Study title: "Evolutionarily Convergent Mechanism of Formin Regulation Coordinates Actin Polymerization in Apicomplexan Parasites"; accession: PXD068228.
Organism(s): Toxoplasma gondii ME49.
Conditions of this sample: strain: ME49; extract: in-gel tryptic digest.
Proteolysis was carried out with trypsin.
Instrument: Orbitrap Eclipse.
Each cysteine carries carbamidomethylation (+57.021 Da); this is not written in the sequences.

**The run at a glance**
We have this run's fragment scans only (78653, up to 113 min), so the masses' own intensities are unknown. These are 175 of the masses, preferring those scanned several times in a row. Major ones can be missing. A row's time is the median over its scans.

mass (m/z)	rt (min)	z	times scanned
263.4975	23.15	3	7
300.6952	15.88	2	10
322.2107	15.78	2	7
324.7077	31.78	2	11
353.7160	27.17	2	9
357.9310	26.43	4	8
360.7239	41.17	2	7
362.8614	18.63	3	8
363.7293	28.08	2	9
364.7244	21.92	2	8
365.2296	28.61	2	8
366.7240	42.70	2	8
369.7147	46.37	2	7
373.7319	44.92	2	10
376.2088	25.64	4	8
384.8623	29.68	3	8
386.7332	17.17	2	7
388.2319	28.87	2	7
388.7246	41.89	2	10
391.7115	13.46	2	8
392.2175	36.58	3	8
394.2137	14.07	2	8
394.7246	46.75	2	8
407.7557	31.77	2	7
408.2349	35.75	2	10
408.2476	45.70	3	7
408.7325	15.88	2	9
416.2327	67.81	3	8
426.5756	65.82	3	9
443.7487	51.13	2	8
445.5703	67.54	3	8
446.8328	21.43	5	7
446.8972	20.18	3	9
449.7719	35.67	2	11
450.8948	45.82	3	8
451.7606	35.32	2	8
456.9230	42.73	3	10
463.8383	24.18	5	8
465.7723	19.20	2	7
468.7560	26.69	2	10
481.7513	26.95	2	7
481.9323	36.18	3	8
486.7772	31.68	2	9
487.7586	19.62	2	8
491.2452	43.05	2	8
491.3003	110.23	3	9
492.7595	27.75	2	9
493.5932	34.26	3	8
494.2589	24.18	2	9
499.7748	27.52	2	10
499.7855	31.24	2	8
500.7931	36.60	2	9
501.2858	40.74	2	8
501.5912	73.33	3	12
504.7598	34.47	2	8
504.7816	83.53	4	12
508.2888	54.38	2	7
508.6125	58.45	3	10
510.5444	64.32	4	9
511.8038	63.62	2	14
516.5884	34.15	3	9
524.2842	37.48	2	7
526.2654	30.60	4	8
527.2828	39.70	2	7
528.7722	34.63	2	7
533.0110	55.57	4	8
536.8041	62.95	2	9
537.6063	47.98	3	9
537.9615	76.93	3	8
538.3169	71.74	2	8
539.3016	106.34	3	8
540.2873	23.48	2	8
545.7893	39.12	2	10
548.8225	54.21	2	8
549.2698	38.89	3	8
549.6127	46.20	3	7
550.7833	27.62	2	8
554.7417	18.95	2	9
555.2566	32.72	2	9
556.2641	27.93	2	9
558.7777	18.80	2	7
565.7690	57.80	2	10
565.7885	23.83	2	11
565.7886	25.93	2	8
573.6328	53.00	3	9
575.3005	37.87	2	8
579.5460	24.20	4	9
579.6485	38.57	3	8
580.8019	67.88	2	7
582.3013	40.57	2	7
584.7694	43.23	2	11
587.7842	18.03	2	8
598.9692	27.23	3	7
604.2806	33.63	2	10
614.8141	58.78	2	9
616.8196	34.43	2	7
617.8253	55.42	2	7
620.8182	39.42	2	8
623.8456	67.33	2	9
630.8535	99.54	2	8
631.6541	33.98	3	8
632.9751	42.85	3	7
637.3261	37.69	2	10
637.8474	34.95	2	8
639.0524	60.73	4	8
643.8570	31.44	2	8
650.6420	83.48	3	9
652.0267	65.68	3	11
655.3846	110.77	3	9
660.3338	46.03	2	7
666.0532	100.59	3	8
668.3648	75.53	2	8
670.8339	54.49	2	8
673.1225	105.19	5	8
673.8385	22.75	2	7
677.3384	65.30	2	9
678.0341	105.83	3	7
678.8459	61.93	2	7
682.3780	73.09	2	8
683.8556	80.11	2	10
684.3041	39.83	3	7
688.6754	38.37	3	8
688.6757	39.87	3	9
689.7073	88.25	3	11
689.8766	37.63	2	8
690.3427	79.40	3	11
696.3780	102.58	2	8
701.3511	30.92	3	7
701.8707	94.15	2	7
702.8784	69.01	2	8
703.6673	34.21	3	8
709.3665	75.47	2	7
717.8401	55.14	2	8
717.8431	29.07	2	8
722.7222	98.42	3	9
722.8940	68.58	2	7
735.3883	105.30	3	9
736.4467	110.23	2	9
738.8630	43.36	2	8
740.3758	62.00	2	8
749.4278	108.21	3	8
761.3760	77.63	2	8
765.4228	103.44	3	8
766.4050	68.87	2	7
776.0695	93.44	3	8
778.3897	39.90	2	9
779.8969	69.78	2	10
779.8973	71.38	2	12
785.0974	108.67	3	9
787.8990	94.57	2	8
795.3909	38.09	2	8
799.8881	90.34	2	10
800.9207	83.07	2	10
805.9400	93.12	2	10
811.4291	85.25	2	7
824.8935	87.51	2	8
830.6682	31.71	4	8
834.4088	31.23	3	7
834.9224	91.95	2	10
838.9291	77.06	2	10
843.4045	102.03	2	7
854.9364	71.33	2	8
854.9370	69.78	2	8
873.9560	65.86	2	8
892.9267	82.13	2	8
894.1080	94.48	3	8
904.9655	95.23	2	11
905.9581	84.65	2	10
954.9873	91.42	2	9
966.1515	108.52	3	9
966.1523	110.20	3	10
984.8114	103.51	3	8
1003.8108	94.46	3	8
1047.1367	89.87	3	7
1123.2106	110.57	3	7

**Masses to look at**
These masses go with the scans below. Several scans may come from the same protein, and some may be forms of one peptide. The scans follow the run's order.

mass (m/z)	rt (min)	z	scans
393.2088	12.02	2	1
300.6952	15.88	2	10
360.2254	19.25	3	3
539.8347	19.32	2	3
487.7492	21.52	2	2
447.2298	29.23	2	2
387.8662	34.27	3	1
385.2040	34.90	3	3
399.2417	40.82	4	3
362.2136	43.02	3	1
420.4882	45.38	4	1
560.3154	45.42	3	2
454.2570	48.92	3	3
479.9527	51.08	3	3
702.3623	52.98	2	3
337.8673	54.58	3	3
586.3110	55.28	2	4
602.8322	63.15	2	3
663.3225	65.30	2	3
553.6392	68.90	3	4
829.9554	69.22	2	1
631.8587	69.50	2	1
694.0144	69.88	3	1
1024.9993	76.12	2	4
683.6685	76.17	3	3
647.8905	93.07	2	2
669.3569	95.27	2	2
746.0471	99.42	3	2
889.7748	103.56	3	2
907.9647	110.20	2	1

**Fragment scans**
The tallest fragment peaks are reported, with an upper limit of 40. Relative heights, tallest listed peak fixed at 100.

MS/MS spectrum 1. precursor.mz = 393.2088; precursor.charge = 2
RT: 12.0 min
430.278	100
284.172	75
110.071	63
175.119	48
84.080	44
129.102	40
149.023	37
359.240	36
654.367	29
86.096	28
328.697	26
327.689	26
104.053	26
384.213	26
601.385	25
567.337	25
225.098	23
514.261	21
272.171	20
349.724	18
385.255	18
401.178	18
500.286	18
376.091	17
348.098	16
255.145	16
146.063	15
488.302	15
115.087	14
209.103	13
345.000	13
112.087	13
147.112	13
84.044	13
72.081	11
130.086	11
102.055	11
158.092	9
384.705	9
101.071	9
What it could be: {"MSHALAR": "99%"}
Protein: Transmembrane protein (TGME49_312150, A0A125YW17)
Explained peaks:
ion	m/z
y1 +R	175.12
y3 +LA	359.24
y4 +A	430.28
y5 +H	567.34
y5 2+	284.17
y6 +S	654.37
y6 2+	327.69
y1-NH3	158.09
int. HA	209.10
int. SH	225.10
L/I immonium	86.10
M immonium	104.05
H immonium	110.07
R-NH3 immonium	112.09

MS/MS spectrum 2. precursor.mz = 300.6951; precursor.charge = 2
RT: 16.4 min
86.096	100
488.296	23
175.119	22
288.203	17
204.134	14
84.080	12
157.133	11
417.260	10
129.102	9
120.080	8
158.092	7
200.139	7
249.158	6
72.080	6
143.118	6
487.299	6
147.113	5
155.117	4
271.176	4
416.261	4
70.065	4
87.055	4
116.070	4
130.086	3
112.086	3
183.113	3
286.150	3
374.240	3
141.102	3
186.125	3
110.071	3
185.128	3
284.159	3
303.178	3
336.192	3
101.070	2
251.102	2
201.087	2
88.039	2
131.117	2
What it could be: not identified

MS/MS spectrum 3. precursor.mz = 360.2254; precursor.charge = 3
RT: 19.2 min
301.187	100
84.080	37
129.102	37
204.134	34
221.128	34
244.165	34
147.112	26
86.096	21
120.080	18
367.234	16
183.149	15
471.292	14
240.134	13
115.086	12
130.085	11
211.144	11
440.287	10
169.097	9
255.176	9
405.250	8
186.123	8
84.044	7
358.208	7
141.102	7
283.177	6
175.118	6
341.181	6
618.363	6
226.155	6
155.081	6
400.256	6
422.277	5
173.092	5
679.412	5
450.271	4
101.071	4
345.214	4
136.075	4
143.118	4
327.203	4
What it could be: {"TKPLPAAVPGK": "99%"}
Protein: Transmembrane protein (TGME49_312150, A0A125YW17)
Explained peaks:
ion	m/z
y1 +K	147.11
y2 +G	204.13
y3 +P	301.19
y4 +V	400.26
y5 +A	471.29
b3 +TKP	327.20
b4 +L	440.29
b7 +PAA	679.41
y1-H2O	129.10
y1-NH3	130.09
y2-H2O	186.12
y3-H2O	283.18
b4-H2O	422.28
int. PA-CO	141.10
int. PG	155.08
int. PA	169.10
int. PL-CO	183.15
int. PL	211.14
int. KP	226.16
int. PAA	240.13
int. PLPAA	450.27
K-NH3 immonium	84.08
L/I immonium	86.10

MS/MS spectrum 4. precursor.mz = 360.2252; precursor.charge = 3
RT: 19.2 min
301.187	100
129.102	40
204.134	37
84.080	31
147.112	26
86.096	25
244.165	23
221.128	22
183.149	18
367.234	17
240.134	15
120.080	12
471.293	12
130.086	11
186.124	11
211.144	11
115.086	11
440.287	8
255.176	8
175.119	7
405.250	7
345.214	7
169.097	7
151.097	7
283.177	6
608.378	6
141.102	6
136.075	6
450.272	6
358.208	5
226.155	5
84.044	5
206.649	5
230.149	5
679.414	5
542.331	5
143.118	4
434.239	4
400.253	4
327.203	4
Same precursor as scan 3 and at about the same time. The peaks in common include that scan's b3, b4, b7, y1, y2, y3, y4 and y5.
What it could be: {"TKPLPAAVPGK": "99%"}
Protein: Transmembrane protein (TGME49_312150, A0A125YW17)
Explained peaks:
ion	m/z
y1 +K	147.11
y2 +G	204.13
y3 +P	301.19
y3 2+	151.10
y4 +V	400.25
y5 +A	471.29
y6 +A	542.33
b2 +TK	230.15
b3 +P	327.20
b4 +L	440.29
b6 +PA	608.38
b7 +A	679.41
y1-H2O	129.10
y1-NH3	130.09
y2-H2O	186.12
y3-H2O	283.18
int. PA-CO	141.10
int. PA	169.10
int. PL-CO	183.15
int. PL	211.14
int. KP	226.16
int. PAA	240.13
int. PLPAA	450.27
K-NH3 immonium	84.08
L/I immonium	86.10

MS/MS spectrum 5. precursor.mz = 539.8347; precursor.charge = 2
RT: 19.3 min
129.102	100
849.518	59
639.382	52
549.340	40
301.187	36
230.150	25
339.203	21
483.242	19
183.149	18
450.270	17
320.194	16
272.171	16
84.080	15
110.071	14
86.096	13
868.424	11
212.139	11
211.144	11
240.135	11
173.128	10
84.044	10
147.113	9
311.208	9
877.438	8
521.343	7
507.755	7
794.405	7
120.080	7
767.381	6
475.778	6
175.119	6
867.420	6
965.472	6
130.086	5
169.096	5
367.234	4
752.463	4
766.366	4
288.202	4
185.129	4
The same neutral mass as scan 4, at another charge and at about the same time. The peaks in common include scan 4's b2, y1 and y3.
What it could be: {"TKPLPAAVPGK": "99%"}
Protein: Transmembrane protein (TGME49_312150, A0A125YW17)
Explained peaks:
ion	m/z
y1 +K	147.11
y3 +PG	301.19
y7	639.38
y7 2+	320.19
y8 +L	752.46
y9 +P	849.52
b2 +TK	230.15
y1-H2O	129.10
y1-NH3	130.09
b2-H2O	212.14
int. PAA	240.14
int. PAAV	339.20
int. PLPAA	450.27
int. PLPAAV	549.34
K-NH3 immonium	84.08
L/I immonium	86.10

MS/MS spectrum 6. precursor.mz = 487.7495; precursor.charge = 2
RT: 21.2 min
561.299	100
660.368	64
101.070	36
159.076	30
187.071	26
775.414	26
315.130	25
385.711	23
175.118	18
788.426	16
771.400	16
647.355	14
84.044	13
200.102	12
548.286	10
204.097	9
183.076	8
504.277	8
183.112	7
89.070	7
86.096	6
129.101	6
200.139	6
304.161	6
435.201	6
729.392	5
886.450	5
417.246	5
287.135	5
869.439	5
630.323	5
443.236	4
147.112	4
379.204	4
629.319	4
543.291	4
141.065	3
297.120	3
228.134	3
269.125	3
What it could be: {"DAQVGSLER": "99%"}
Protein: Transmembrane protein (TGME49_312150, A0A125YW17)
Explained peaks:
ion	m/z
y1 +R	175.12
y2 +E	304.16
y3 +L	417.25
y4 +S	504.28
y5 +G	561.30
y6 +V	660.37
y7 +Q	788.43
b2 +DA	187.07
b3 +Q	315.13
y5-H2O	543.29
y7-NH3	771.40
y7-H2O 2+	385.71
b3-H2O	297.12
a2	159.08
a3	287.14
int. QV-CO	200.14
int. QV	228.13
E-H2O immonium	84.04
L/I immonium	86.10
Q immonium	101.07
Apparently also in the isolation window: AQQVLMER (2+), giving b2 200.10, y3 435.20, y4 548.29, y5 647.36, y6 775.41

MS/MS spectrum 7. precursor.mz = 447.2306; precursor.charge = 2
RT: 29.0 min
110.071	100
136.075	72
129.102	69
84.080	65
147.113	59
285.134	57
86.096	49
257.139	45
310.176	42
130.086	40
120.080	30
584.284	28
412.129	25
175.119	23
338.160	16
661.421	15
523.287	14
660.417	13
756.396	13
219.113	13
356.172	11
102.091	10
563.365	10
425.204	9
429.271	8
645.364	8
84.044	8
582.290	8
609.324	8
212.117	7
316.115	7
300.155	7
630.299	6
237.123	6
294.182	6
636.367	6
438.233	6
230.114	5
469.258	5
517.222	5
What it could be: {"HFALDYK": "99%"}
Protein: Transmembrane protein (TGME49_312150, A0A125YW17)
Explained peaks:
ion	m/z
y1 +K	147.11
y2 +Y	310.18
y3 +D	425.20
y5 +AL	609.32
y6 +F	756.40
b2 +HF	285.13
b3 +A	356.17
b4 +L	469.26
b5 +D	584.28
y1-H2O	129.10
y1-NH3	130.09
b3-H2O	338.16
a2	257.14
int. FA	219.11
int. ALD	300.16
K-NH3 immonium	84.08
L/I immonium	86.10
H immonium	110.07
F immonium	120.08
Y immonium	136.08

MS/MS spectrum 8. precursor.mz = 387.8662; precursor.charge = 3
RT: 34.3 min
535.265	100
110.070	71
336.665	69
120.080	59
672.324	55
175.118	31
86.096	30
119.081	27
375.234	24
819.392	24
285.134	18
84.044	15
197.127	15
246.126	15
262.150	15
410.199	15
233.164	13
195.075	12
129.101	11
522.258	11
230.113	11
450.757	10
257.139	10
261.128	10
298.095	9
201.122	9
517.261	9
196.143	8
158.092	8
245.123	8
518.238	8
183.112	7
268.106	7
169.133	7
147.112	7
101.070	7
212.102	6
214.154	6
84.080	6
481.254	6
What it could be: {"TQLFHCLSR": "99%"}
Protein: Diaminopimelate decarboxylase (TGME49_278740, S8EW98)
Explained peaks:
ion	m/z
y1 +R	175.12
y2 +S	262.15
y3 +L	375.23
y4 +C	535.27
y5 +H	672.32
y5 2+	336.67
y6 +F	819.39
y6 2+	410.20
b2 +TQ	230.11
y1-NH3	158.09
y2-NH3	245.12
y4-NH3	518.24
y8-NH3 2+	522.26
b2-H2O	212.10
int. LS-H2O	183.11
int. LS	201.12
int. FH-CO	257.14
int. FH	285.13
int. HC	298.10
Q-NH3 immonium	84.04
L/I immonium	86.10
Q immonium	101.07
H immonium	110.07
F immonium	120.08

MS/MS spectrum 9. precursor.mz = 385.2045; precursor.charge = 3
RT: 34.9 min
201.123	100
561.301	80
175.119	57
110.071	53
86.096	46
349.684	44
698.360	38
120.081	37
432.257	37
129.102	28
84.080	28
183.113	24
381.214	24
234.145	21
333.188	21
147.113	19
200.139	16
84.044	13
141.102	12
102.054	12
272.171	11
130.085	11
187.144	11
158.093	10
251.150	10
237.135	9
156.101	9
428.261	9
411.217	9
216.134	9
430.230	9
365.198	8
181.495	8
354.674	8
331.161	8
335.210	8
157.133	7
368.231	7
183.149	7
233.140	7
What it could be: {"DLNLHEVSAR": "99%"}
Protein: Diaminopimelate decarboxylase (TGME49_278740, S8EW98)
Explained peaks:
ion	m/z
y1 +R	175.12
y3 +SA	333.19
y4 +V	432.26
y5 +E	561.30
y6 +H	698.36
y6 2+	349.68
b7 2+	411.22
y1-NH3	158.09
a2	201.12
int. LH	251.15
E-H2O immonium	84.04
L/I immonium	86.10
E immonium	102.05
H immonium	110.07

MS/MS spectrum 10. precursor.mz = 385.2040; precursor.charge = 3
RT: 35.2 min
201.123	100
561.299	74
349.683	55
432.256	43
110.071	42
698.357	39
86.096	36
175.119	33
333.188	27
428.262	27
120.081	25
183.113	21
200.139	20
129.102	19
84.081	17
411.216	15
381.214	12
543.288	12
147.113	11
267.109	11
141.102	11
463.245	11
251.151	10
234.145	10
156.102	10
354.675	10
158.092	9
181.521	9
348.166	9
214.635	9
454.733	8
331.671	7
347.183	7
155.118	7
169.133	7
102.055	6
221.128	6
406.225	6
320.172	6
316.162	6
The same precursor as scan 9 and at about the same time. Shared peaks include scan 9's y1, y3, y4, y5, y6 and y6 2+.
What it could be: {"DLNLHEVSAR": "99%"}
Protein: Diaminopimelate decarboxylase (TGME49_278740, S8EW98)
Explained peaks:
ion	m/z
y1 +R	175.12
y3 +SA	333.19
y4 +V	432.26
y5 +E	561.30
y6 +H	698.36
y6 2+	349.68
y7 2+ +L	406.23
y8 2+ +N	463.25
y1-NH3	158.09
y3-NH3	316.16
y5-H2O	543.29
a2	201.12
int. LH	251.15
int. HE	267.11
L/I immonium	86.10
E immonium	102.06
H immonium	110.07

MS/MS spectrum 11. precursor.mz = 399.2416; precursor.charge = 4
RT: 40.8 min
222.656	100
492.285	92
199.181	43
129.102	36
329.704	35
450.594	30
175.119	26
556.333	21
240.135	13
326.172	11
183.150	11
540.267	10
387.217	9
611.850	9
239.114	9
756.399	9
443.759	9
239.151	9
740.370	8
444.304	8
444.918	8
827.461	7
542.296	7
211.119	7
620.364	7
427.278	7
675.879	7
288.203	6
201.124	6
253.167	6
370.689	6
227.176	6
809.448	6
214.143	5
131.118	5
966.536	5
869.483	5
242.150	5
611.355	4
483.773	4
What it could be: {"LIQQKPLDVDLRR": "99%"}
Protein: Transmembrane protein (TGME49_312150, A0A125YW17)
Explained peaks:
ion	m/z
y1 +R	175.12
y3 +LR	444.30
y3 2+	222.66
y5 2+ +VD	329.70
y6 2+ +D	387.22
y7 2+ +L	443.76
y8 2+ +P	492.29
y9 2+ +K	556.33
y10 2+ +Q	620.36
b2 +LI	227.18
y3-NH3	427.28
y3-NH3 2+	214.14
y6-NH3	756.40
y7-NH3	869.48
y8-NH3	966.54
y8-NH3 2+	483.77
y10-H2O 2+	611.36
y10-NH3 2+	611.85
y11-NH3 2+	675.88
a2	199.18
int. IQ	242.15
int. PLD	326.17
int. PLDVD	540.27

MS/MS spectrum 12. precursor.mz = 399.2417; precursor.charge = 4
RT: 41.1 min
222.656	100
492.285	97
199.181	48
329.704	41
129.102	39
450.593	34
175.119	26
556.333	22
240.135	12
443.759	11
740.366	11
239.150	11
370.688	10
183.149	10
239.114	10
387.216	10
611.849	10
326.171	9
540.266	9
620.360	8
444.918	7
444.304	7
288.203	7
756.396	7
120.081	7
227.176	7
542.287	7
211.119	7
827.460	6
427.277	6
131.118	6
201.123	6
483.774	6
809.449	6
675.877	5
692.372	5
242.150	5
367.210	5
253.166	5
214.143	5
The same precursor as scan 11 and at about the same time. Shared peaks include that scan's y3, y3 2+, y5 2+, y6 2+, y7 2+, y8 2+, y9 2+ and y10 2+.
What it could be: {"LIQQKPLDVDLRR": "99%"}
Protein: Transmembrane protein (TGME49_312150, A0A125YW17)
Explained peaks:
ion	m/z
y1 +R	175.12
y3 +LR	444.30
y3 2+	222.66
y5 2+ +VD	329.70
y6 2+ +D	387.22
y7 2+ +L	443.76
y8 2+ +P	492.29
y9 2+ +K	556.33
y10 2+ +Q	620.36
b2 +LI	227.18
y3-NH3	427.28
y3-NH3 2+	214.14
y6-NH3	756.40
y8-NH3 2+	483.77
y10-NH3 2+	611.85
y11-NH3 2+	675.88
a2	199.18
int. IQ	242.15
int. PLD	326.17
int. PLDVD	540.27

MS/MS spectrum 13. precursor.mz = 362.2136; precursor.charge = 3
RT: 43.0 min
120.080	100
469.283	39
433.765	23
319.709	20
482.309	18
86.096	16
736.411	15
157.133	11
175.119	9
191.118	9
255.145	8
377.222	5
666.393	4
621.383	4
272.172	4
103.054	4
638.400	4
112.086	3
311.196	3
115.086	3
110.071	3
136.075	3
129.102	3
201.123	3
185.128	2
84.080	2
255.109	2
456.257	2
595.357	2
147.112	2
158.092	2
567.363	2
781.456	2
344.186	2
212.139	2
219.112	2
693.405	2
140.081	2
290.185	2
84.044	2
What it could be: {"FAIDRPLPR": "99%"}
Protein: Diaminopimelate decarboxylase (TGME49_278740, S8EW98)
Explained peaks:
ion	m/z
y1 +R	175.12
y2 +P	272.17
y4 +PL	482.31
y5 2+ +R	319.71
y6 2+ +D	377.22
y7 2+ +I	433.77
y8 2+ +A	469.28
b2 +FA	219.11
y1-NH3	158.09
y2-NH3	255.15
y5-NH3	621.38
y5-NH3 2+	311.20
y6-NH3	736.41
a2	191.12
int. AI-CO	157.13
int. AI	185.13
int. AIDR	456.26
L/I immonium	86.10
R-NH3 immonium	112.09
F immonium	120.08

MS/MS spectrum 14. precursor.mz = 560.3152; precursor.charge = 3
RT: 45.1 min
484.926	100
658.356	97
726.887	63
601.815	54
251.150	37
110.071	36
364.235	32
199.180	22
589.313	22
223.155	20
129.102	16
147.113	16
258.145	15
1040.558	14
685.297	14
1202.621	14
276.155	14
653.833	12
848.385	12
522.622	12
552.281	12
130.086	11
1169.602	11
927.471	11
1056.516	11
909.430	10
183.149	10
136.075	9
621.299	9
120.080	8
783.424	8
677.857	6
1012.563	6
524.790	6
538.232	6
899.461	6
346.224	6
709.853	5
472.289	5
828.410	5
What it could be: {"LLHLVVRPSVCEEK": "99%"}
Protein: Transmembrane protein (TGME49_312150, A0A125YW17)
Explained peaks:
ion	m/z
y1 +K	147.11
y2 +E	276.16
y7	848.39
y9 2+ +VR	552.28
y10 +V	1202.62
y10 2+	601.82
y11 2+ +L	658.36
y12 2+ +H	726.89
y12 3+	484.93
y13 2+ +L	783.42
y13 3+	522.62
b3 +LLH	364.24
y1-H2O	129.10
y1-NH3	130.09
y2-H2O	258.15
b3-H2O	346.22
a2	199.18
int. LH-CO	223.16
int. LH	251.15
H immonium	110.07

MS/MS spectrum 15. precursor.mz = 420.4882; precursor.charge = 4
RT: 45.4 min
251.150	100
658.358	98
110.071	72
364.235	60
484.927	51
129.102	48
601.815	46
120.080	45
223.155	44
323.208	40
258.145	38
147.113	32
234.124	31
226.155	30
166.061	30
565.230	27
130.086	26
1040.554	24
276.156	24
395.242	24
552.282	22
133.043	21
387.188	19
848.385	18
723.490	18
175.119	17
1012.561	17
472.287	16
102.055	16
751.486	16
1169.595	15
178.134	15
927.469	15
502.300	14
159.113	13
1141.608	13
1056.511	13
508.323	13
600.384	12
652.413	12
The same neutral mass as scan 14, at another charge and at about the same time. Recurring here: scan 14's b3, y1, y2, y7, y9 2+, y10 2+, y11 2+ and y12 3+.
What it could be: {"LLHLVVRPSVCEEK": "99%"}
Protein: Transmembrane protein (TGME49_312150, A0A125YW17)
Explained peaks:
ion	m/z
y1 +K	147.11
y2 +E	276.16
y4 +CE	565.23
y7 +PSV	848.39
y9 2+ +VR	552.28
y10 2+ +V	601.82
y11 2+ +L	658.36
y12 3+ +H	484.93
b3 +LLH	364.24
b9 2+	508.32
y1-H2O	129.10
y1-NH3	130.09
y2-H2O	258.15
y3-H2O	387.19
int. LH-CO	223.16
int. LH	251.15
E immonium	102.06
H immonium	110.07
C(cam) immonium	133.04

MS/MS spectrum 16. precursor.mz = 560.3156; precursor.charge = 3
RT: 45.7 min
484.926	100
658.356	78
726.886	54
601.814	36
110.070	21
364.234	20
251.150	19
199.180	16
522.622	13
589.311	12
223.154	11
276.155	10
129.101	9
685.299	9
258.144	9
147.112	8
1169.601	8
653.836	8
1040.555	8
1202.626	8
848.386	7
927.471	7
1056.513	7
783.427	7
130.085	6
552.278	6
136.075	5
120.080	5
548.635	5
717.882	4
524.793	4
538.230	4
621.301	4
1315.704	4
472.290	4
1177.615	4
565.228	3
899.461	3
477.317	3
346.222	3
Same precursor as scan 14. Recurring here: scan 14's y9 2+, y10, y10 2+, y11 2+, y12 2+, y12 3+, y13 2+ and y13 3+.
What it could be: {"LLHLVVRPSVCEEK": "99%"}
Protein: Transmembrane protein (TGME49_312150, A0A125YW17)
Explained peaks:
ion	m/z
y1 +K	147.11
y2 +E	276.16
y4 +CE	565.23
y7 +PSV	848.39
y9 2+ +VR	552.28
y10 +V	1202.63
y10 2+	601.81
y11 +L	1315.70
y11 2+	658.36
y12 2+ +H	726.89
y12 3+	484.93
y13 2+ +L	783.43
y13 3+	522.62
b3 +LLH	364.23
b4 +L	477.32
y1-H2O	129.10
y1-NH3	130.09
y2-H2O	258.14
y12-H2O 2+	717.88
b3-H2O	346.22
a2	199.18
int. LH-CO	223.15
int. LH	251.15
H immonium	110.07

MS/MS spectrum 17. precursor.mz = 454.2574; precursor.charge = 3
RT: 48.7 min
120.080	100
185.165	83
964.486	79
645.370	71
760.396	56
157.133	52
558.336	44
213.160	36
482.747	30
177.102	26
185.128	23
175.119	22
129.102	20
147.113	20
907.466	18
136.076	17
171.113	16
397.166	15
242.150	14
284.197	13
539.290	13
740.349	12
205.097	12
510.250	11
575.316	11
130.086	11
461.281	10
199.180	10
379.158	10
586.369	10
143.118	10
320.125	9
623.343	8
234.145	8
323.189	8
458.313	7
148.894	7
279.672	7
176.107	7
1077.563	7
What it could be: {"IVALGFDSPTGKR": "99%"}
Protein: Transmembrane protein (TGME49_312150, A0A125YW17)
Explained peaks:
ion	m/z
y1 +R	175.12
y4 +TGK	461.28
y5 +P	558.34
y5 2+	279.67
y6 +S	645.37
y6 2+	323.19
y7 +D	760.40
y8 +F	907.47
y9 +G	964.49
y9 2+	482.75
y10 +L	1077.56
y10 2+	539.29
b2 +IV	213.16
b3 +A	284.20
a2	185.17
int. VA-CO	143.12
int. AL-CO	157.13
int. VA	171.11
int. GF-CO	177.10
int. AL	185.13
int. GF	205.10
int. ALG	242.15
int. GFD	320.13
F immonium	120.08

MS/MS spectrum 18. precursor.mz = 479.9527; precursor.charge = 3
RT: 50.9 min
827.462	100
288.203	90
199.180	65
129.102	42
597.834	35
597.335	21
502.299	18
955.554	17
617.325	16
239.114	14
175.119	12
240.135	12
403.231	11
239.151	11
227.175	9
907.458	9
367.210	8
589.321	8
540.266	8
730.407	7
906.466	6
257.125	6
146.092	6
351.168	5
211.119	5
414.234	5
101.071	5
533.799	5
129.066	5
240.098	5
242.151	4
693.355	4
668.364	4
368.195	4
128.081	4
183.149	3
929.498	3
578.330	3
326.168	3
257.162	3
Compared with scan 11, the neutral mass is about 156.10 Da lighter. The peaks in common include scan 11's b2 and y1. Shifted by that mass, divided by the ion's charge: that scan's y3 to 288.20 (y2 here), y8 2+ to 414.23 (y7 2+ here).
What it could be: {"LIQQKPLDVDLR": "99%"}
Protein: Transmembrane protein (TGME49_312150, A0A125YW17)
Explained peaks:
ion	m/z
y1 +R	175.12
y2 +L	288.20
y3 +D	403.23
y4 +V	502.30
y5 +D	617.33
y6 +L	730.41
y7 +P	827.46
y7 2+	414.23
y8 +K	955.55
b2 +LI	227.18
y9-NH3 2+	533.80
y10-H2O 2+	597.34
a2	199.18
int. IQ	242.15
int. QQ	257.13
int. QK	257.16
int. PLD	326.17
int. PLDVD	540.27
Q immonium	101.07

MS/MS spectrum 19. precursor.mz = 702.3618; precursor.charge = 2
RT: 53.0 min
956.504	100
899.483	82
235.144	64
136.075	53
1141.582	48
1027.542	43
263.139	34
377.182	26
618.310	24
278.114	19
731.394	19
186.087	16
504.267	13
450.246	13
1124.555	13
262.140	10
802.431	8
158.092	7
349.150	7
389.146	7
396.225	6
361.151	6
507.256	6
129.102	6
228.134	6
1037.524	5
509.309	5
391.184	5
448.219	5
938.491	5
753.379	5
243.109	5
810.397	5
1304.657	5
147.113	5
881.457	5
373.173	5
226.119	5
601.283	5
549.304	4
What it could be: {"VYNAGPALNLEDK": "99%"}
Protein: Transmembrane protein (TGME49_312150, A0A125YW17)
Explained peaks:
ion	m/z
y1 +K	147.11
y2 +D	262.14
y3 +E	391.18
y4 +L	504.27
y5 +N	618.31
y6 +L	731.39
y7 +A	802.43
y8 +P	899.48
y8 2+	450.25
y9 +G	956.50
y10 +A	1027.54
y11 +N	1141.58
y12 +Y	1304.66
b2 +VY	263.14
b3 +N	377.18
b4 +A	448.22
y1-H2O	129.10
y3-H2O	373.17
y5-NH3	601.28
y9-H2O	938.49
a2	235.14
int. NA-CO	158.09
int. NA	186.09
int. AGP	226.12
int. LN	228.13
int. NAG	243.11
int. YN	278.11
int. YNA	349.15
int. PALN	396.23
int. PALNL	509.31
Y immonium	136.08

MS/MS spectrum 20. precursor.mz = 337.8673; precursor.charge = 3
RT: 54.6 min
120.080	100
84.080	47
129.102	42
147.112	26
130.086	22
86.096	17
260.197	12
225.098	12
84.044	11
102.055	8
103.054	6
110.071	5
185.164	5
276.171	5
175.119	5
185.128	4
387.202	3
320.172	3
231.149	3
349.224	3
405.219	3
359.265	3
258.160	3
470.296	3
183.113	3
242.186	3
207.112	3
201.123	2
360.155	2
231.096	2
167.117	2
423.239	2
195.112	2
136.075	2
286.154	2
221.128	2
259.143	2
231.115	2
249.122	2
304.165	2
What it could be: {"FKFTEVLK": "99%"}
Protein: Transmembrane protein (TGME49_312150, A0A125YW17)
Explained peaks:
ion	m/z
y1 +K	147.11
y2 +L	260.20
y3 +V	359.27
b2 +FK	276.17
b3 +F	423.24
y1-H2O	129.10
y1-NH3	130.09
y2-H2O	242.19
y4-H2O	470.30
b2-H2O	258.16
b2-NH3	259.14
int. FT-CO	221.13
int. TE	231.10
int. FT-H2O	231.12
int. FT	249.12
E-H2O immonium	84.04
K-NH3 immonium	84.08
L/I immonium	86.10
E immonium	102.06
F immonium	120.08

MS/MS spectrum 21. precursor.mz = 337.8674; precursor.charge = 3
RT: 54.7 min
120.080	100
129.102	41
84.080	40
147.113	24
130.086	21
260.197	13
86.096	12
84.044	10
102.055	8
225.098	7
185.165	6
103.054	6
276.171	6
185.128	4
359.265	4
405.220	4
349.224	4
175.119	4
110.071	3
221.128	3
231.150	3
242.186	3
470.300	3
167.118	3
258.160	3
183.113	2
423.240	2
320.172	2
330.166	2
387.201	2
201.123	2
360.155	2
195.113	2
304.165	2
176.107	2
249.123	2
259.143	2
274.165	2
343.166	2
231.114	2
Same precursor as scan 20 and at about the same time. The peaks in common include that scan's b2, b3, y1, y2 and y3.
What it could be: {"FKFTEVLK": "99%"}
Protein: Transmembrane protein (TGME49_312150, A0A125YW17)
Explained peaks:
ion	m/z
y1 +K	147.11
y2 +L	260.20
y3 +V	359.27
b2 +FK	276.17
b3 +F	423.24
y1-H2O	129.10
y1-NH3	130.09
y2-H2O	242.19
y4-H2O	470.30
b2-H2O	258.16
b2-NH3	259.14
int. FT-CO	221.13
int. FT-H2O	231.11
int. FT	249.12
int. TEV	330.17
E-H2O immonium	84.04
K-NH3 immonium	84.08
L/I immonium	86.10
E immonium	102.06
F immonium	120.08

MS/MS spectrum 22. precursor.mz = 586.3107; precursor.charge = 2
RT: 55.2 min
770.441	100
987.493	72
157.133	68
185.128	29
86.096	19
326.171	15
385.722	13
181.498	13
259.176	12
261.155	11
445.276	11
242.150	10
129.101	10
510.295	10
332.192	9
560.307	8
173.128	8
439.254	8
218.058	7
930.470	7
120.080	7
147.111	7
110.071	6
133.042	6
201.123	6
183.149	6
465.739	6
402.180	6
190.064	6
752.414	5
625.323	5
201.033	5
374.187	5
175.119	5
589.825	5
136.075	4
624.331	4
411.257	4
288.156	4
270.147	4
What it could be: {"AIGCPLDLANK": "99%"}
Protein: Transmembrane protein (TGME49_312150, A0A125YW17)
Explained peaks:
ion	m/z
y1 +K	147.11
y2 +N	261.16
y3 +A	332.19
y4 +L	445.28
y5 +D	560.31
y7 +PL	770.44
y7 2+	385.72
y8 +C	930.47
y8 2+	465.74
y9 +G	987.49
b2 +AI	185.13
b3 +G	242.15
b4 +C	402.18
y1-H2O	129.10
a2	157.13
a4	374.19
int. GC-CO	190.06
int. GC	218.06
int. PLD	326.17
int. PLDL	439.25
int. PLDLA	510.30
int. PLDLAN	624.33
L/I immonium	86.10
C(cam) immonium	133.04

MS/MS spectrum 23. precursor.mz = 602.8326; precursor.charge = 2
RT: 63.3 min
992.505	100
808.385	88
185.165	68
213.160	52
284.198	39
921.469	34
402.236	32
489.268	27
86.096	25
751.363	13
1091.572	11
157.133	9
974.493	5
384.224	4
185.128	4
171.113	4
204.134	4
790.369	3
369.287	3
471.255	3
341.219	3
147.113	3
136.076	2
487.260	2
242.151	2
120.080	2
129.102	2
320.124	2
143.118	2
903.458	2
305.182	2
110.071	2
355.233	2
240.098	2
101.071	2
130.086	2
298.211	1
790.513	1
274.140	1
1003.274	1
Against scan 17, the neutral mass is about 156.10 Da lighter. Shared peaks include scan 17's b2 and b3. Moved by the same mass: that scan's y4 to 305.18 (y3 here), y5 to 402.24 (y4 here), y6 to 489.27 (y5 here), y8 to 751.36 (y7 here), y9 to 808.39 (y8 here).
What it could be: {"IVALGFDSPTGK": "99%"}
Protein: Transmembrane protein (TGME49_312150, A0A125YW17)
Explained peaks:
ion	m/z
y1 +K	147.11
y2 +G	204.13
y3 +T	305.18
y4 +P	402.24
y5 +S	489.27
y7 +FD	751.36
y8 +G	808.39
y9 +L	921.47
y10 +A	992.51
y11 +V	1091.57
b2 +IV	213.16
b3 +A	284.20
y1-H2O	129.10
y1-NH3	130.09
y4-H2O	384.22
y5-H2O	471.26
y8-H2O	790.37
y9-H2O	903.46
y10-H2O	974.49
a2	185.17
int. VA-CO	143.12
int. AL-CO	157.13
int. VA	171.11
int. AL	185.13
int. ALG	242.15
int. GFD	320.12
int. VALG	341.22
L/I immonium	86.10
F immonium	120.08

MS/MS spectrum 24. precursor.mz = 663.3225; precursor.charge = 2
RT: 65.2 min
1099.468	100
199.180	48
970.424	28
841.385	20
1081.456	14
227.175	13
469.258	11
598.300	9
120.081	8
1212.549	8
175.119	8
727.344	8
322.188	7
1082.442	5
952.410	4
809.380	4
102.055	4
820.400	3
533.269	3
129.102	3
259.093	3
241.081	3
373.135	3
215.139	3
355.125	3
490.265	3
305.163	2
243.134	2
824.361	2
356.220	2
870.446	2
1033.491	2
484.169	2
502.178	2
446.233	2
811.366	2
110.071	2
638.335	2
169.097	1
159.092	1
What it could be: {"LIEENEEFFR": "99%"}
Protein: Transmembrane protein (TGME49_312150, A0A125YW17)
Explained peaks:
ion	m/z
y1 +R	175.12
y2 +F	322.19
y3 +F	469.26
y4 +E	598.30
y5 +E	727.34
y6 +N	841.39
y7 +E	970.42
y8 +E	1099.47
y9 +I	1212.55
b2 +LI	227.18
b3 +E	356.22
y2-NH3	305.16
y6-NH3	824.36
y7-H2O	952.41
y8-H2O	1081.46
y8-NH3	1082.44
a2	199.18
int. IE-CO	215.14
int. EE-H2O	241.08
int. IE	243.13
int. EE	259.09
int. EEN-H2O	355.13
int. EEN	373.14
int. EENE	502.18
E immonium	102.06
F immonium	120.08

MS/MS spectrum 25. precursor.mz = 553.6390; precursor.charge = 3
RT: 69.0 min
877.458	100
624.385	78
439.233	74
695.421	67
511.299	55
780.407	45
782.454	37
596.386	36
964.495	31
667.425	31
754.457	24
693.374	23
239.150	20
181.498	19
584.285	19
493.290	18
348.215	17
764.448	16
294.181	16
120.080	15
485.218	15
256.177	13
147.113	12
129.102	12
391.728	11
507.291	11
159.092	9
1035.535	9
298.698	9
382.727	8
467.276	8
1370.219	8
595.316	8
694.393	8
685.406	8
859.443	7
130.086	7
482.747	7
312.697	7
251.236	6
What it could be: {"VRPGTIASPSWNVFK": "99%"}
Protein: Transmembrane protein (TGME49_312150, A0A125YW17)
Explained peaks:
ion	m/z
y1 +K	147.11
y2 +F	294.18
y4 +NV	507.29
y5 +W	693.37
y6 +S	780.41
y7 +P	877.46
y7 2+	439.23
y8 +S	964.50
y8 2+	482.75
y9 +A	1035.54
b2 +VR	256.18
b5 +PGT	511.30
b6 +I	624.39
b6 2+	312.70
b7 +A	695.42
b7 2+	348.22
b8 +S	782.45
b8 2+	391.73
y1-H2O	129.10
y1-NH3	130.09
y7-H2O	859.44
b2-NH3	239.15
b2-NH3 2+	120.08
b5-H2O	493.29
b8-H2O	764.45
b8-H2O 2+	382.73
a6	596.39
a7	667.43
a8	754.46
int. PSWN	485.22
int. PSWNV	584.29
W immonium	159.09

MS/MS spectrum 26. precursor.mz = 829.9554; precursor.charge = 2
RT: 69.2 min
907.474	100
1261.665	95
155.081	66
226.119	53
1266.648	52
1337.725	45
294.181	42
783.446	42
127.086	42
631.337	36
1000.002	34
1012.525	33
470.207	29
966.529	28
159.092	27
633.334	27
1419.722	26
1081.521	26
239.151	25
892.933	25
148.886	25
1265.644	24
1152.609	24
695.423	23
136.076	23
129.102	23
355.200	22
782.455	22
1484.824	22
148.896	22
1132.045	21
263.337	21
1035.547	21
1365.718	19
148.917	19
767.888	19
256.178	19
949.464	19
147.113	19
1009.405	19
The same neutral mass as scan 25, at another charge and at about the same time. The peaks in common include that scan's b2, b7, b8, y1 and y2.
What it could be: {"VRPGTIASPSWNVFK": "99%"}
Protein: Transmembrane protein (TGME49_312150, A0A125YW17)
Explained peaks:
ion	m/z
y1 +K	147.11
y2 +F	294.18
b2 +VR	256.18
b7	695.42
b8 +S	782.46
b10 +PS	966.53
b11 +W	1152.61
b12 +N	1266.65
b13 +V	1365.72
y1-H2O	129.10
b2-NH3	239.15
a13	1337.73
W immonium	159.09
Apparently also in the isolation window: GPATYTLSYDGTPEKPQVLCYK (3+), giving b2 155.08, b3 226.12, y3 470.21, y7 907.47, y10 1261.67, y12 1419.72

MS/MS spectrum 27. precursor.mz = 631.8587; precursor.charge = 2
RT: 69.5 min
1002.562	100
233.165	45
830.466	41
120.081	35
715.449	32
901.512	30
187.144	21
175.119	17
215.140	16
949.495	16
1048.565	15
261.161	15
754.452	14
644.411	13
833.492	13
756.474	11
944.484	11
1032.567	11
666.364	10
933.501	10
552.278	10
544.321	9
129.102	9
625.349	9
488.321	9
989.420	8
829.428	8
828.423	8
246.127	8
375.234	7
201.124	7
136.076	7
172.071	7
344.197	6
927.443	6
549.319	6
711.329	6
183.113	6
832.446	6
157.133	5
What it could be: {"FITADAGVLVTR": "99%"}
Protein: Diaminopimelate decarboxylase (TGME49_278740, S8EW98)
Explained peaks:
ion	m/z
y1 +R	175.12
y3 +VT	375.23
y4 +L	488.32
y6 +GV	644.41
y7 +A	715.45
y8 +D	830.47
y9 +A	901.51
y10 +T	1002.56
b2 +FI	261.16
y11-H2O 2+	549.32
b3-H2O	344.20
a2	233.17
int. VT-H2O	183.11
int. IT-CO	187.14
int. VT	201.12
int. IT	215.14
F immonium	120.08

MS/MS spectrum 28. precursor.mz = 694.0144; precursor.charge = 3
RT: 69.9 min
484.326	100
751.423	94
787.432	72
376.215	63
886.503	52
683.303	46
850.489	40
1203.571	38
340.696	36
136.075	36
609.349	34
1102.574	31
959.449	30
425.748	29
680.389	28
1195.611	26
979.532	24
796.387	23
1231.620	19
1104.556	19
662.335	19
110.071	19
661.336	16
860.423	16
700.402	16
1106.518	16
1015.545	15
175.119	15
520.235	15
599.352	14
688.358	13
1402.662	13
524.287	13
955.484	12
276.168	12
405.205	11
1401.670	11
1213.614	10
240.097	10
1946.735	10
What it could be: {"QQATIHPTPFYLYDETR": "90%"}
Protein: Diaminopimelate decarboxylase (TGME49_278740, S8EW98)
Explained peaks:
ion	m/z
y1 +R	175.12
y2 +T	276.17
y4 +DE	520.24
y5 +Y	683.30
y6 +L	796.39
y7 +Y	959.45
y8 +F	1106.52
y9 +P	1203.57
y11 +PT	1401.67
b2-NH3	240.10
b5-H2O	524.29
b6-NH3	662.34
b8-NH3	860.42
b10-NH3	1104.56
H immonium	110.07
Y immonium	136.08
y11 M+1	1402.66
Apparently also in the isolation window: RNPAAVAAVESEVSTDPIVR (3+), giving y4 484.33, y5 599.35, b6 609.35, b7 680.39, y6 700.40, b8 751.42, y7 787.43, b9 850.49, y8 886.50, b10 979.53, y9 1015.55, y10 1102.57, b12 1195.61, y11 1231.62

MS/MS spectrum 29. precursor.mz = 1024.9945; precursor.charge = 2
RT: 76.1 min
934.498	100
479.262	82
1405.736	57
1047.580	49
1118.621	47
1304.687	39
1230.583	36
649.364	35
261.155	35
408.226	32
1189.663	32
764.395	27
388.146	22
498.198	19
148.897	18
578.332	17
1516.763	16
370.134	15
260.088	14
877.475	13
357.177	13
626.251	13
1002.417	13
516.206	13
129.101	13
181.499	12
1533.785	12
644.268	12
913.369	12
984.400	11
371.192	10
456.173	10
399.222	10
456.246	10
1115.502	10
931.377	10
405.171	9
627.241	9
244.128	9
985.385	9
What it could be: {"AGSGDQQTDAAIGLDAVAFNK": "99%"}
Protein: Transmembrane protein (TGME49_312150, A0A125YW17)
Explained peaks:
ion	m/z
y2 +NK	261.16
y3 +F	408.23
y4 +A	479.26
y5 +V	578.33
y6 +A	649.36
y7 +D	764.40
y8 +L	877.48
y9 +G	934.50
y10 +I	1047.58
y11 +A	1118.62
y12 +A	1189.66
y13 +D	1304.69
y14 +T	1405.74
y15 +Q	1533.79
b5	388.15
b6 +Q	516.21
b7 +Q	644.27
b10 +TDA	931.38
b11 +A	1002.42
b12 +I	1115.50
y1-H2O	129.10
y2-NH3	244.13
y15-NH3	1516.76
b5-H2O	370.13
b6-H2O	498.20
b7-H2O	626.25
b7-NH3	627.24
b10-H2O	913.37
b11-H2O	984.40
b11-NH3	985.39
int. SGD	260.09
int. GLDA	357.18
int. DAAI	371.19
int. IGLD	399.22

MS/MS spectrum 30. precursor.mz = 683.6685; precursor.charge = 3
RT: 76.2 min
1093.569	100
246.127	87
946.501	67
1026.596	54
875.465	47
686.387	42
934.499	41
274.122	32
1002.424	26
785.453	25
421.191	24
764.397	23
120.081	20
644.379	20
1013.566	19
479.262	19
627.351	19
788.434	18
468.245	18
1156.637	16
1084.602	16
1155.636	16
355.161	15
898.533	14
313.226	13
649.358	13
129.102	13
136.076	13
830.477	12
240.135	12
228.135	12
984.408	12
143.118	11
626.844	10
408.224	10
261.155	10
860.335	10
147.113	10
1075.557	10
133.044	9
The same neutral mass as scan 29, in a different charge state and at about the same time. The peaks in common include that scan's b11, y2, y3, y4, y6, y7 and y9.
What it could be: {"AGSGDQQTDAAIGLDAVAFNK": "90%"}
Protein: Transmembrane protein (TGME49_312150, A0A125YW17)
Explained peaks:
ion	m/z
y1 +K	147.11
y2 +N	261.16
y3 +F	408.22
y4 +A	479.26
y4 2+	240.14
y6 +AV	649.36
y7 +D	764.40
y9 +GL	934.50
b9	860.34
b11 +AA	1002.42
y1-H2O	129.10
b11-H2O	984.41
F immonium	120.08
Apparently also in the isolation window: IPAADIVPSDIVR (2+), giving b5 468.25, y6 686.39, y7 785.45, y8 898.53, y9 1013.57, y10 1084.60, y11 1155.64

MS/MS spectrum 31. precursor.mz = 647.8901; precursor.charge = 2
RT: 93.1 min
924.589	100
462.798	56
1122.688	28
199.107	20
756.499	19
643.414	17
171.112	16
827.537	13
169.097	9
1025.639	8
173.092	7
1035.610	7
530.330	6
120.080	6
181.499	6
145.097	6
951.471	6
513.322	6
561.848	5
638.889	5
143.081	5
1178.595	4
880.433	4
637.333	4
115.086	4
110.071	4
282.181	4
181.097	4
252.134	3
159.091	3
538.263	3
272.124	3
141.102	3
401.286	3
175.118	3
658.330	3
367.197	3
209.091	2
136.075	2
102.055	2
What it could be: {"ATPTPAILEILR": "99%"}
Protein: Diaminopimelate decarboxylase (TGME49_278740, S8EW98)
Explained peaks:
ion	m/z
y1 +R	175.12
y3 +IL	401.29
y4 +E	530.33
y5 +L	643.41
y6 +I	756.50
y7 +A	827.54
y8 +P	924.59
y8 2+	462.80
y9 +T	1025.64
y9 2+	513.32
y10 +P	1122.69
y10 2+	561.85
b2 +AT	173.09
b3-H2O	252.13
a2	145.10
prec-H2O 2+	638.89
int. PA-CO	141.10
int. PA	169.10
int. TP-CO	171.11
int. TP-H2O	181.10
int. TP	199.11
int. PAI	282.18
int. PTPA	367.20
E immonium	102.06

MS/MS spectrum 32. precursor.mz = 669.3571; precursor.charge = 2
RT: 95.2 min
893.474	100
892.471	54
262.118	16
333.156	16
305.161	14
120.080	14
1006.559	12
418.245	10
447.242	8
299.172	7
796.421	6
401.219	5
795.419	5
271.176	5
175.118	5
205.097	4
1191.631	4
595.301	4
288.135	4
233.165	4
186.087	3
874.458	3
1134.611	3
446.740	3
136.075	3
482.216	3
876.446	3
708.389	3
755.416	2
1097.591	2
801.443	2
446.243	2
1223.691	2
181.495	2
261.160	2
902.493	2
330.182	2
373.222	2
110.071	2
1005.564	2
What it could be: {"FGGALPSILCFR": "99%"}
Protein: Diaminopimelate decarboxylase (TGME49_278740, S8EW98)
Explained peaks:
ion	m/z
y1 +R	175.12
y3 +CF	482.22
y4 +L	595.30
y5 +I	708.39
y6 +S	795.42
y7 +P	892.47
y7 2+	446.74
y8 +L	1005.56
b2 +FG	205.10
b3 +G	262.12
b4 +A	333.16
b5 +L	446.24
y2-NH3	305.16
y7-H2O	874.46
a5	418.25
int. GGA	186.09
int. GGAL	299.17
F immonium	120.08

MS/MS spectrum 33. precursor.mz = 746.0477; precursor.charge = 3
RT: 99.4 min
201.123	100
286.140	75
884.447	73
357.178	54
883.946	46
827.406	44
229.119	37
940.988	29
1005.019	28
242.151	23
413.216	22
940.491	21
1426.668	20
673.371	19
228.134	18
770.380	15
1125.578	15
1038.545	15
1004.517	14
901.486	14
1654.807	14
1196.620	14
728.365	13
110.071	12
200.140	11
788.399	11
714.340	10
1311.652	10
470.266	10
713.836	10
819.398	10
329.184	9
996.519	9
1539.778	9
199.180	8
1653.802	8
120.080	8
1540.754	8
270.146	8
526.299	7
What it could be: {"DLGAIINLDDASHLDFLHEK": "99%"}
Protein: Diaminopimelate decarboxylase (TGME49_278740, S8EW98)
Explained peaks:
ion	m/z
y3 +HEK	413.22
y4 +L	526.30
y5 +F	673.37
y6 +D	788.40
y7 +L	901.49
y8 +H	1038.55
y9 +S	1125.58
y10 +A	1196.62
y11 +D	1311.65
y12 +D	1426.67
y12 2+	713.84
y13 +L	1539.78
y13 2+	770.38
y14 +N	1653.80
y14 2+	827.41
y15 2+ +I	883.95
y16 2+ +I	940.49
y18 2+ +GA	1004.52
b2 +DL	229.12
b3 +G	286.14
b4 +A	357.18
b5 +I	470.27
y7-NH3	884.45
a2	201.12
a4	329.18
int. IN-CO	200.14
int. IN	228.13
int. LGA	242.15
H immonium	110.07
F immonium	120.08
y12 2+ M+1	714.34
y16 2+ M+1	940.99
y18 2+ M+1	1005.02
y14 M+1	1654.81

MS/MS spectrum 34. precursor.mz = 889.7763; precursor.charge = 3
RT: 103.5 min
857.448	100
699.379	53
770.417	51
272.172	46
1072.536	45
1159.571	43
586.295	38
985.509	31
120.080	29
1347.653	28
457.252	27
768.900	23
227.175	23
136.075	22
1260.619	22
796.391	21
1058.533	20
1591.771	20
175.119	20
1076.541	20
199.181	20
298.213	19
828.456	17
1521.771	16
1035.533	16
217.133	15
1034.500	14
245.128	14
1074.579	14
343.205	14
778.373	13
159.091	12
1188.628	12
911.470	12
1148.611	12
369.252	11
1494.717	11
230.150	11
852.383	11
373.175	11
What it could be: {"LLAAFSWASEPFSTSSQSALENAPR": "99%"}
Protein: Diaminopimelate decarboxylase (TGME49_278740, S8EW98)
Explained peaks:
ion	m/z
y1 +R	175.12
y2 +P	272.17
y4 +NA	457.25
y5 +E	586.30
y6 +L	699.38
y7 +A	770.42
y8 +S	857.45
y9 +Q	985.51
y10 +S	1072.54
y11 +S	1159.57
y12 +T	1260.62
y13 +S	1347.65
y14 +F	1494.72
y15 +P	1591.77
y15 2+	796.39
b2 +LL	227.18
b3 +A	298.21
b4 +A	369.25
b10	1076.54
b10-H2O	1058.53
a2	199.18
int. PF-CO	217.13
int. PF	245.13
F immonium	120.08
W immonium	159.09

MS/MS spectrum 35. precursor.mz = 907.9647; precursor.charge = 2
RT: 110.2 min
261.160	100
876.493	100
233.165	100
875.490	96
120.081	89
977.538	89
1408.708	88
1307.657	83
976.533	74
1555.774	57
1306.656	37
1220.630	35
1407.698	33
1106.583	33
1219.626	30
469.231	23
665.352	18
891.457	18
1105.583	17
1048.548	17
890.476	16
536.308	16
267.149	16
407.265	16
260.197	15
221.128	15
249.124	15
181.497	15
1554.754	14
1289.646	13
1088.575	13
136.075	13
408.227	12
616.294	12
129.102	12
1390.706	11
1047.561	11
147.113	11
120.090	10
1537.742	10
What it could be: {"IFFTSNETPLEEFLK": "99%"}
Protein: Diaminopimelate decarboxylase (TGME49_278740, S8EW98)
Explained peaks:
ion	m/z
y1 +K	147.11
y2 +L	260.20
y3 +F	407.27
y4 +E	536.31
y5 +E	665.35
y7 +PL	875.49
y8 +T	976.53
y9 +E	1105.58
y10 +N	1219.63
y11 +S	1306.66
y12 +T	1407.70
y13 +F	1554.75
b2 +IF	261.16
b3 +F	408.23
y1-H2O	129.10
b13-H2O	1537.74
a2	233.17
int. FT-CO	221.13
int. FT	249.12
int. PLEE	469.23
int. PLEEF	616.29
F immonium	120.08
y7 M+1	876.49
y8 M+1	977.54
y10 M+1	1220.63

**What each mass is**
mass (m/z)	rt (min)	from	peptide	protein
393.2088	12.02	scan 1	MSHALAR	Transmembrane protein (A0A125YW17)
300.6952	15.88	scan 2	unknown	-
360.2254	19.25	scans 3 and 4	TKPLPAAVPGK	Transmembrane protein (A0A125YW17)
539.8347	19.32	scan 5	TKPLPAAVPGK	Transmembrane protein (A0A125YW17)
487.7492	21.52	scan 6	DAQVGSLER	Transmembrane protein (A0A125YW17)
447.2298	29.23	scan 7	HFALDYK	Transmembrane protein (A0A125YW17)
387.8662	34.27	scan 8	TQLFHCLSR	Diaminopimelate decarboxylase (S8EW98)
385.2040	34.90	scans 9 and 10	DLNLHEVSAR	Diaminopimelate decarboxylase (S8EW98)
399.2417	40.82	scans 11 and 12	LIQQKPLDVDLRR	Transmembrane protein (A0A125YW17)
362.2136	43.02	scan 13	FAIDRPLPR	Diaminopimelate decarboxylase (S8EW98)
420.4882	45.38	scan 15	LLHLVVRPSVCEEK	Transmembrane protein (A0A125YW17)
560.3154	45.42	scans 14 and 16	LLHLVVRPSVCEEK	Transmembrane protein (A0A125YW17)
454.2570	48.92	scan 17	IVALGFDSPTGKR	Transmembrane protein (A0A125YW17)
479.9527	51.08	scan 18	LIQQKPLDVDLR	Transmembrane protein (A0A125YW17)
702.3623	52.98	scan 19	VYNAGPALNLEDK	Transmembrane protein (A0A125YW17)
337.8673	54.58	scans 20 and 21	FKFTEVLK	Transmembrane protein (A0A125YW17)
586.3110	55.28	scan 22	AIGCPLDLANK	Transmembrane protein (A0A125YW17)
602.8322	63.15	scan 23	IVALGFDSPTGK	Transmembrane protein (A0A125YW17)
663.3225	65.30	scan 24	LIEENEEFFR	Transmembrane protein (A0A125YW17)
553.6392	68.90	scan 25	VRPGTIASPSWNVFK	Transmembrane protein (A0A125YW17)
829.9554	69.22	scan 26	VRPGTIASPSWNVFK	Transmembrane protein (A0A125YW17)
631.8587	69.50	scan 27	FITADAGVLVTR	Diaminopimelate decarboxylase (S8EW98)
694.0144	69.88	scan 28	QQATIHPTPFYLYDETR	Diaminopimelate decarboxylase (S8EW98)
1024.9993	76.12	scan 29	AGSGDQQTDAAIGLDAVAFNK	Transmembrane protein (A0A125YW17)
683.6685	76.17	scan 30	AGSGDQQTDAAIGLDAVAFNK	Transmembrane protein (A0A125YW17)
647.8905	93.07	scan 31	ATPTPAILEILR	Diaminopimelate decarboxylase (S8EW98)
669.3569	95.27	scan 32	FGGALPSILCFR	Diaminopimelate decarboxylase (S8EW98)
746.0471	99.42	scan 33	DLGAIINLDDASHLDFLHEK	Diaminopimelate decarboxylase (S8EW98)
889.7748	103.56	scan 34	LLAAFSWASEPFSTSSQSALENAPR	Diaminopimelate decarboxylase (S8EW98)
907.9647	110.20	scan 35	IFFTSNETPLEEFLK	Diaminopimelate decarboxylase (S8EW98)

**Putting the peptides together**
- Scans 1, 3, 4, 5, 6, 7, 11, 12, 14, 15, 16, 17, 18, 19, 20, 21, 22, 23, 24, 25, 26, 29 and 30: 15 peptides of Transmembrane protein (TGME49_312150, A0A125YW17). These scans cover residues 193-222, 225-231, 294-311, 365-378, 401-434 and 440-488 of its 567 residues.
- Scans 8, 9, 10, 13, 27, 28, 31, 32, 33, 34 and 35: 10 peptides of Diaminopimelate decarboxylase (TGME49_278740, S8EW98). These scans cover residues 129-145, 153-177, 207-218, 245-259, 262-293, 325-333, 399-408, 434-445 and 529-537 of its 686 residues.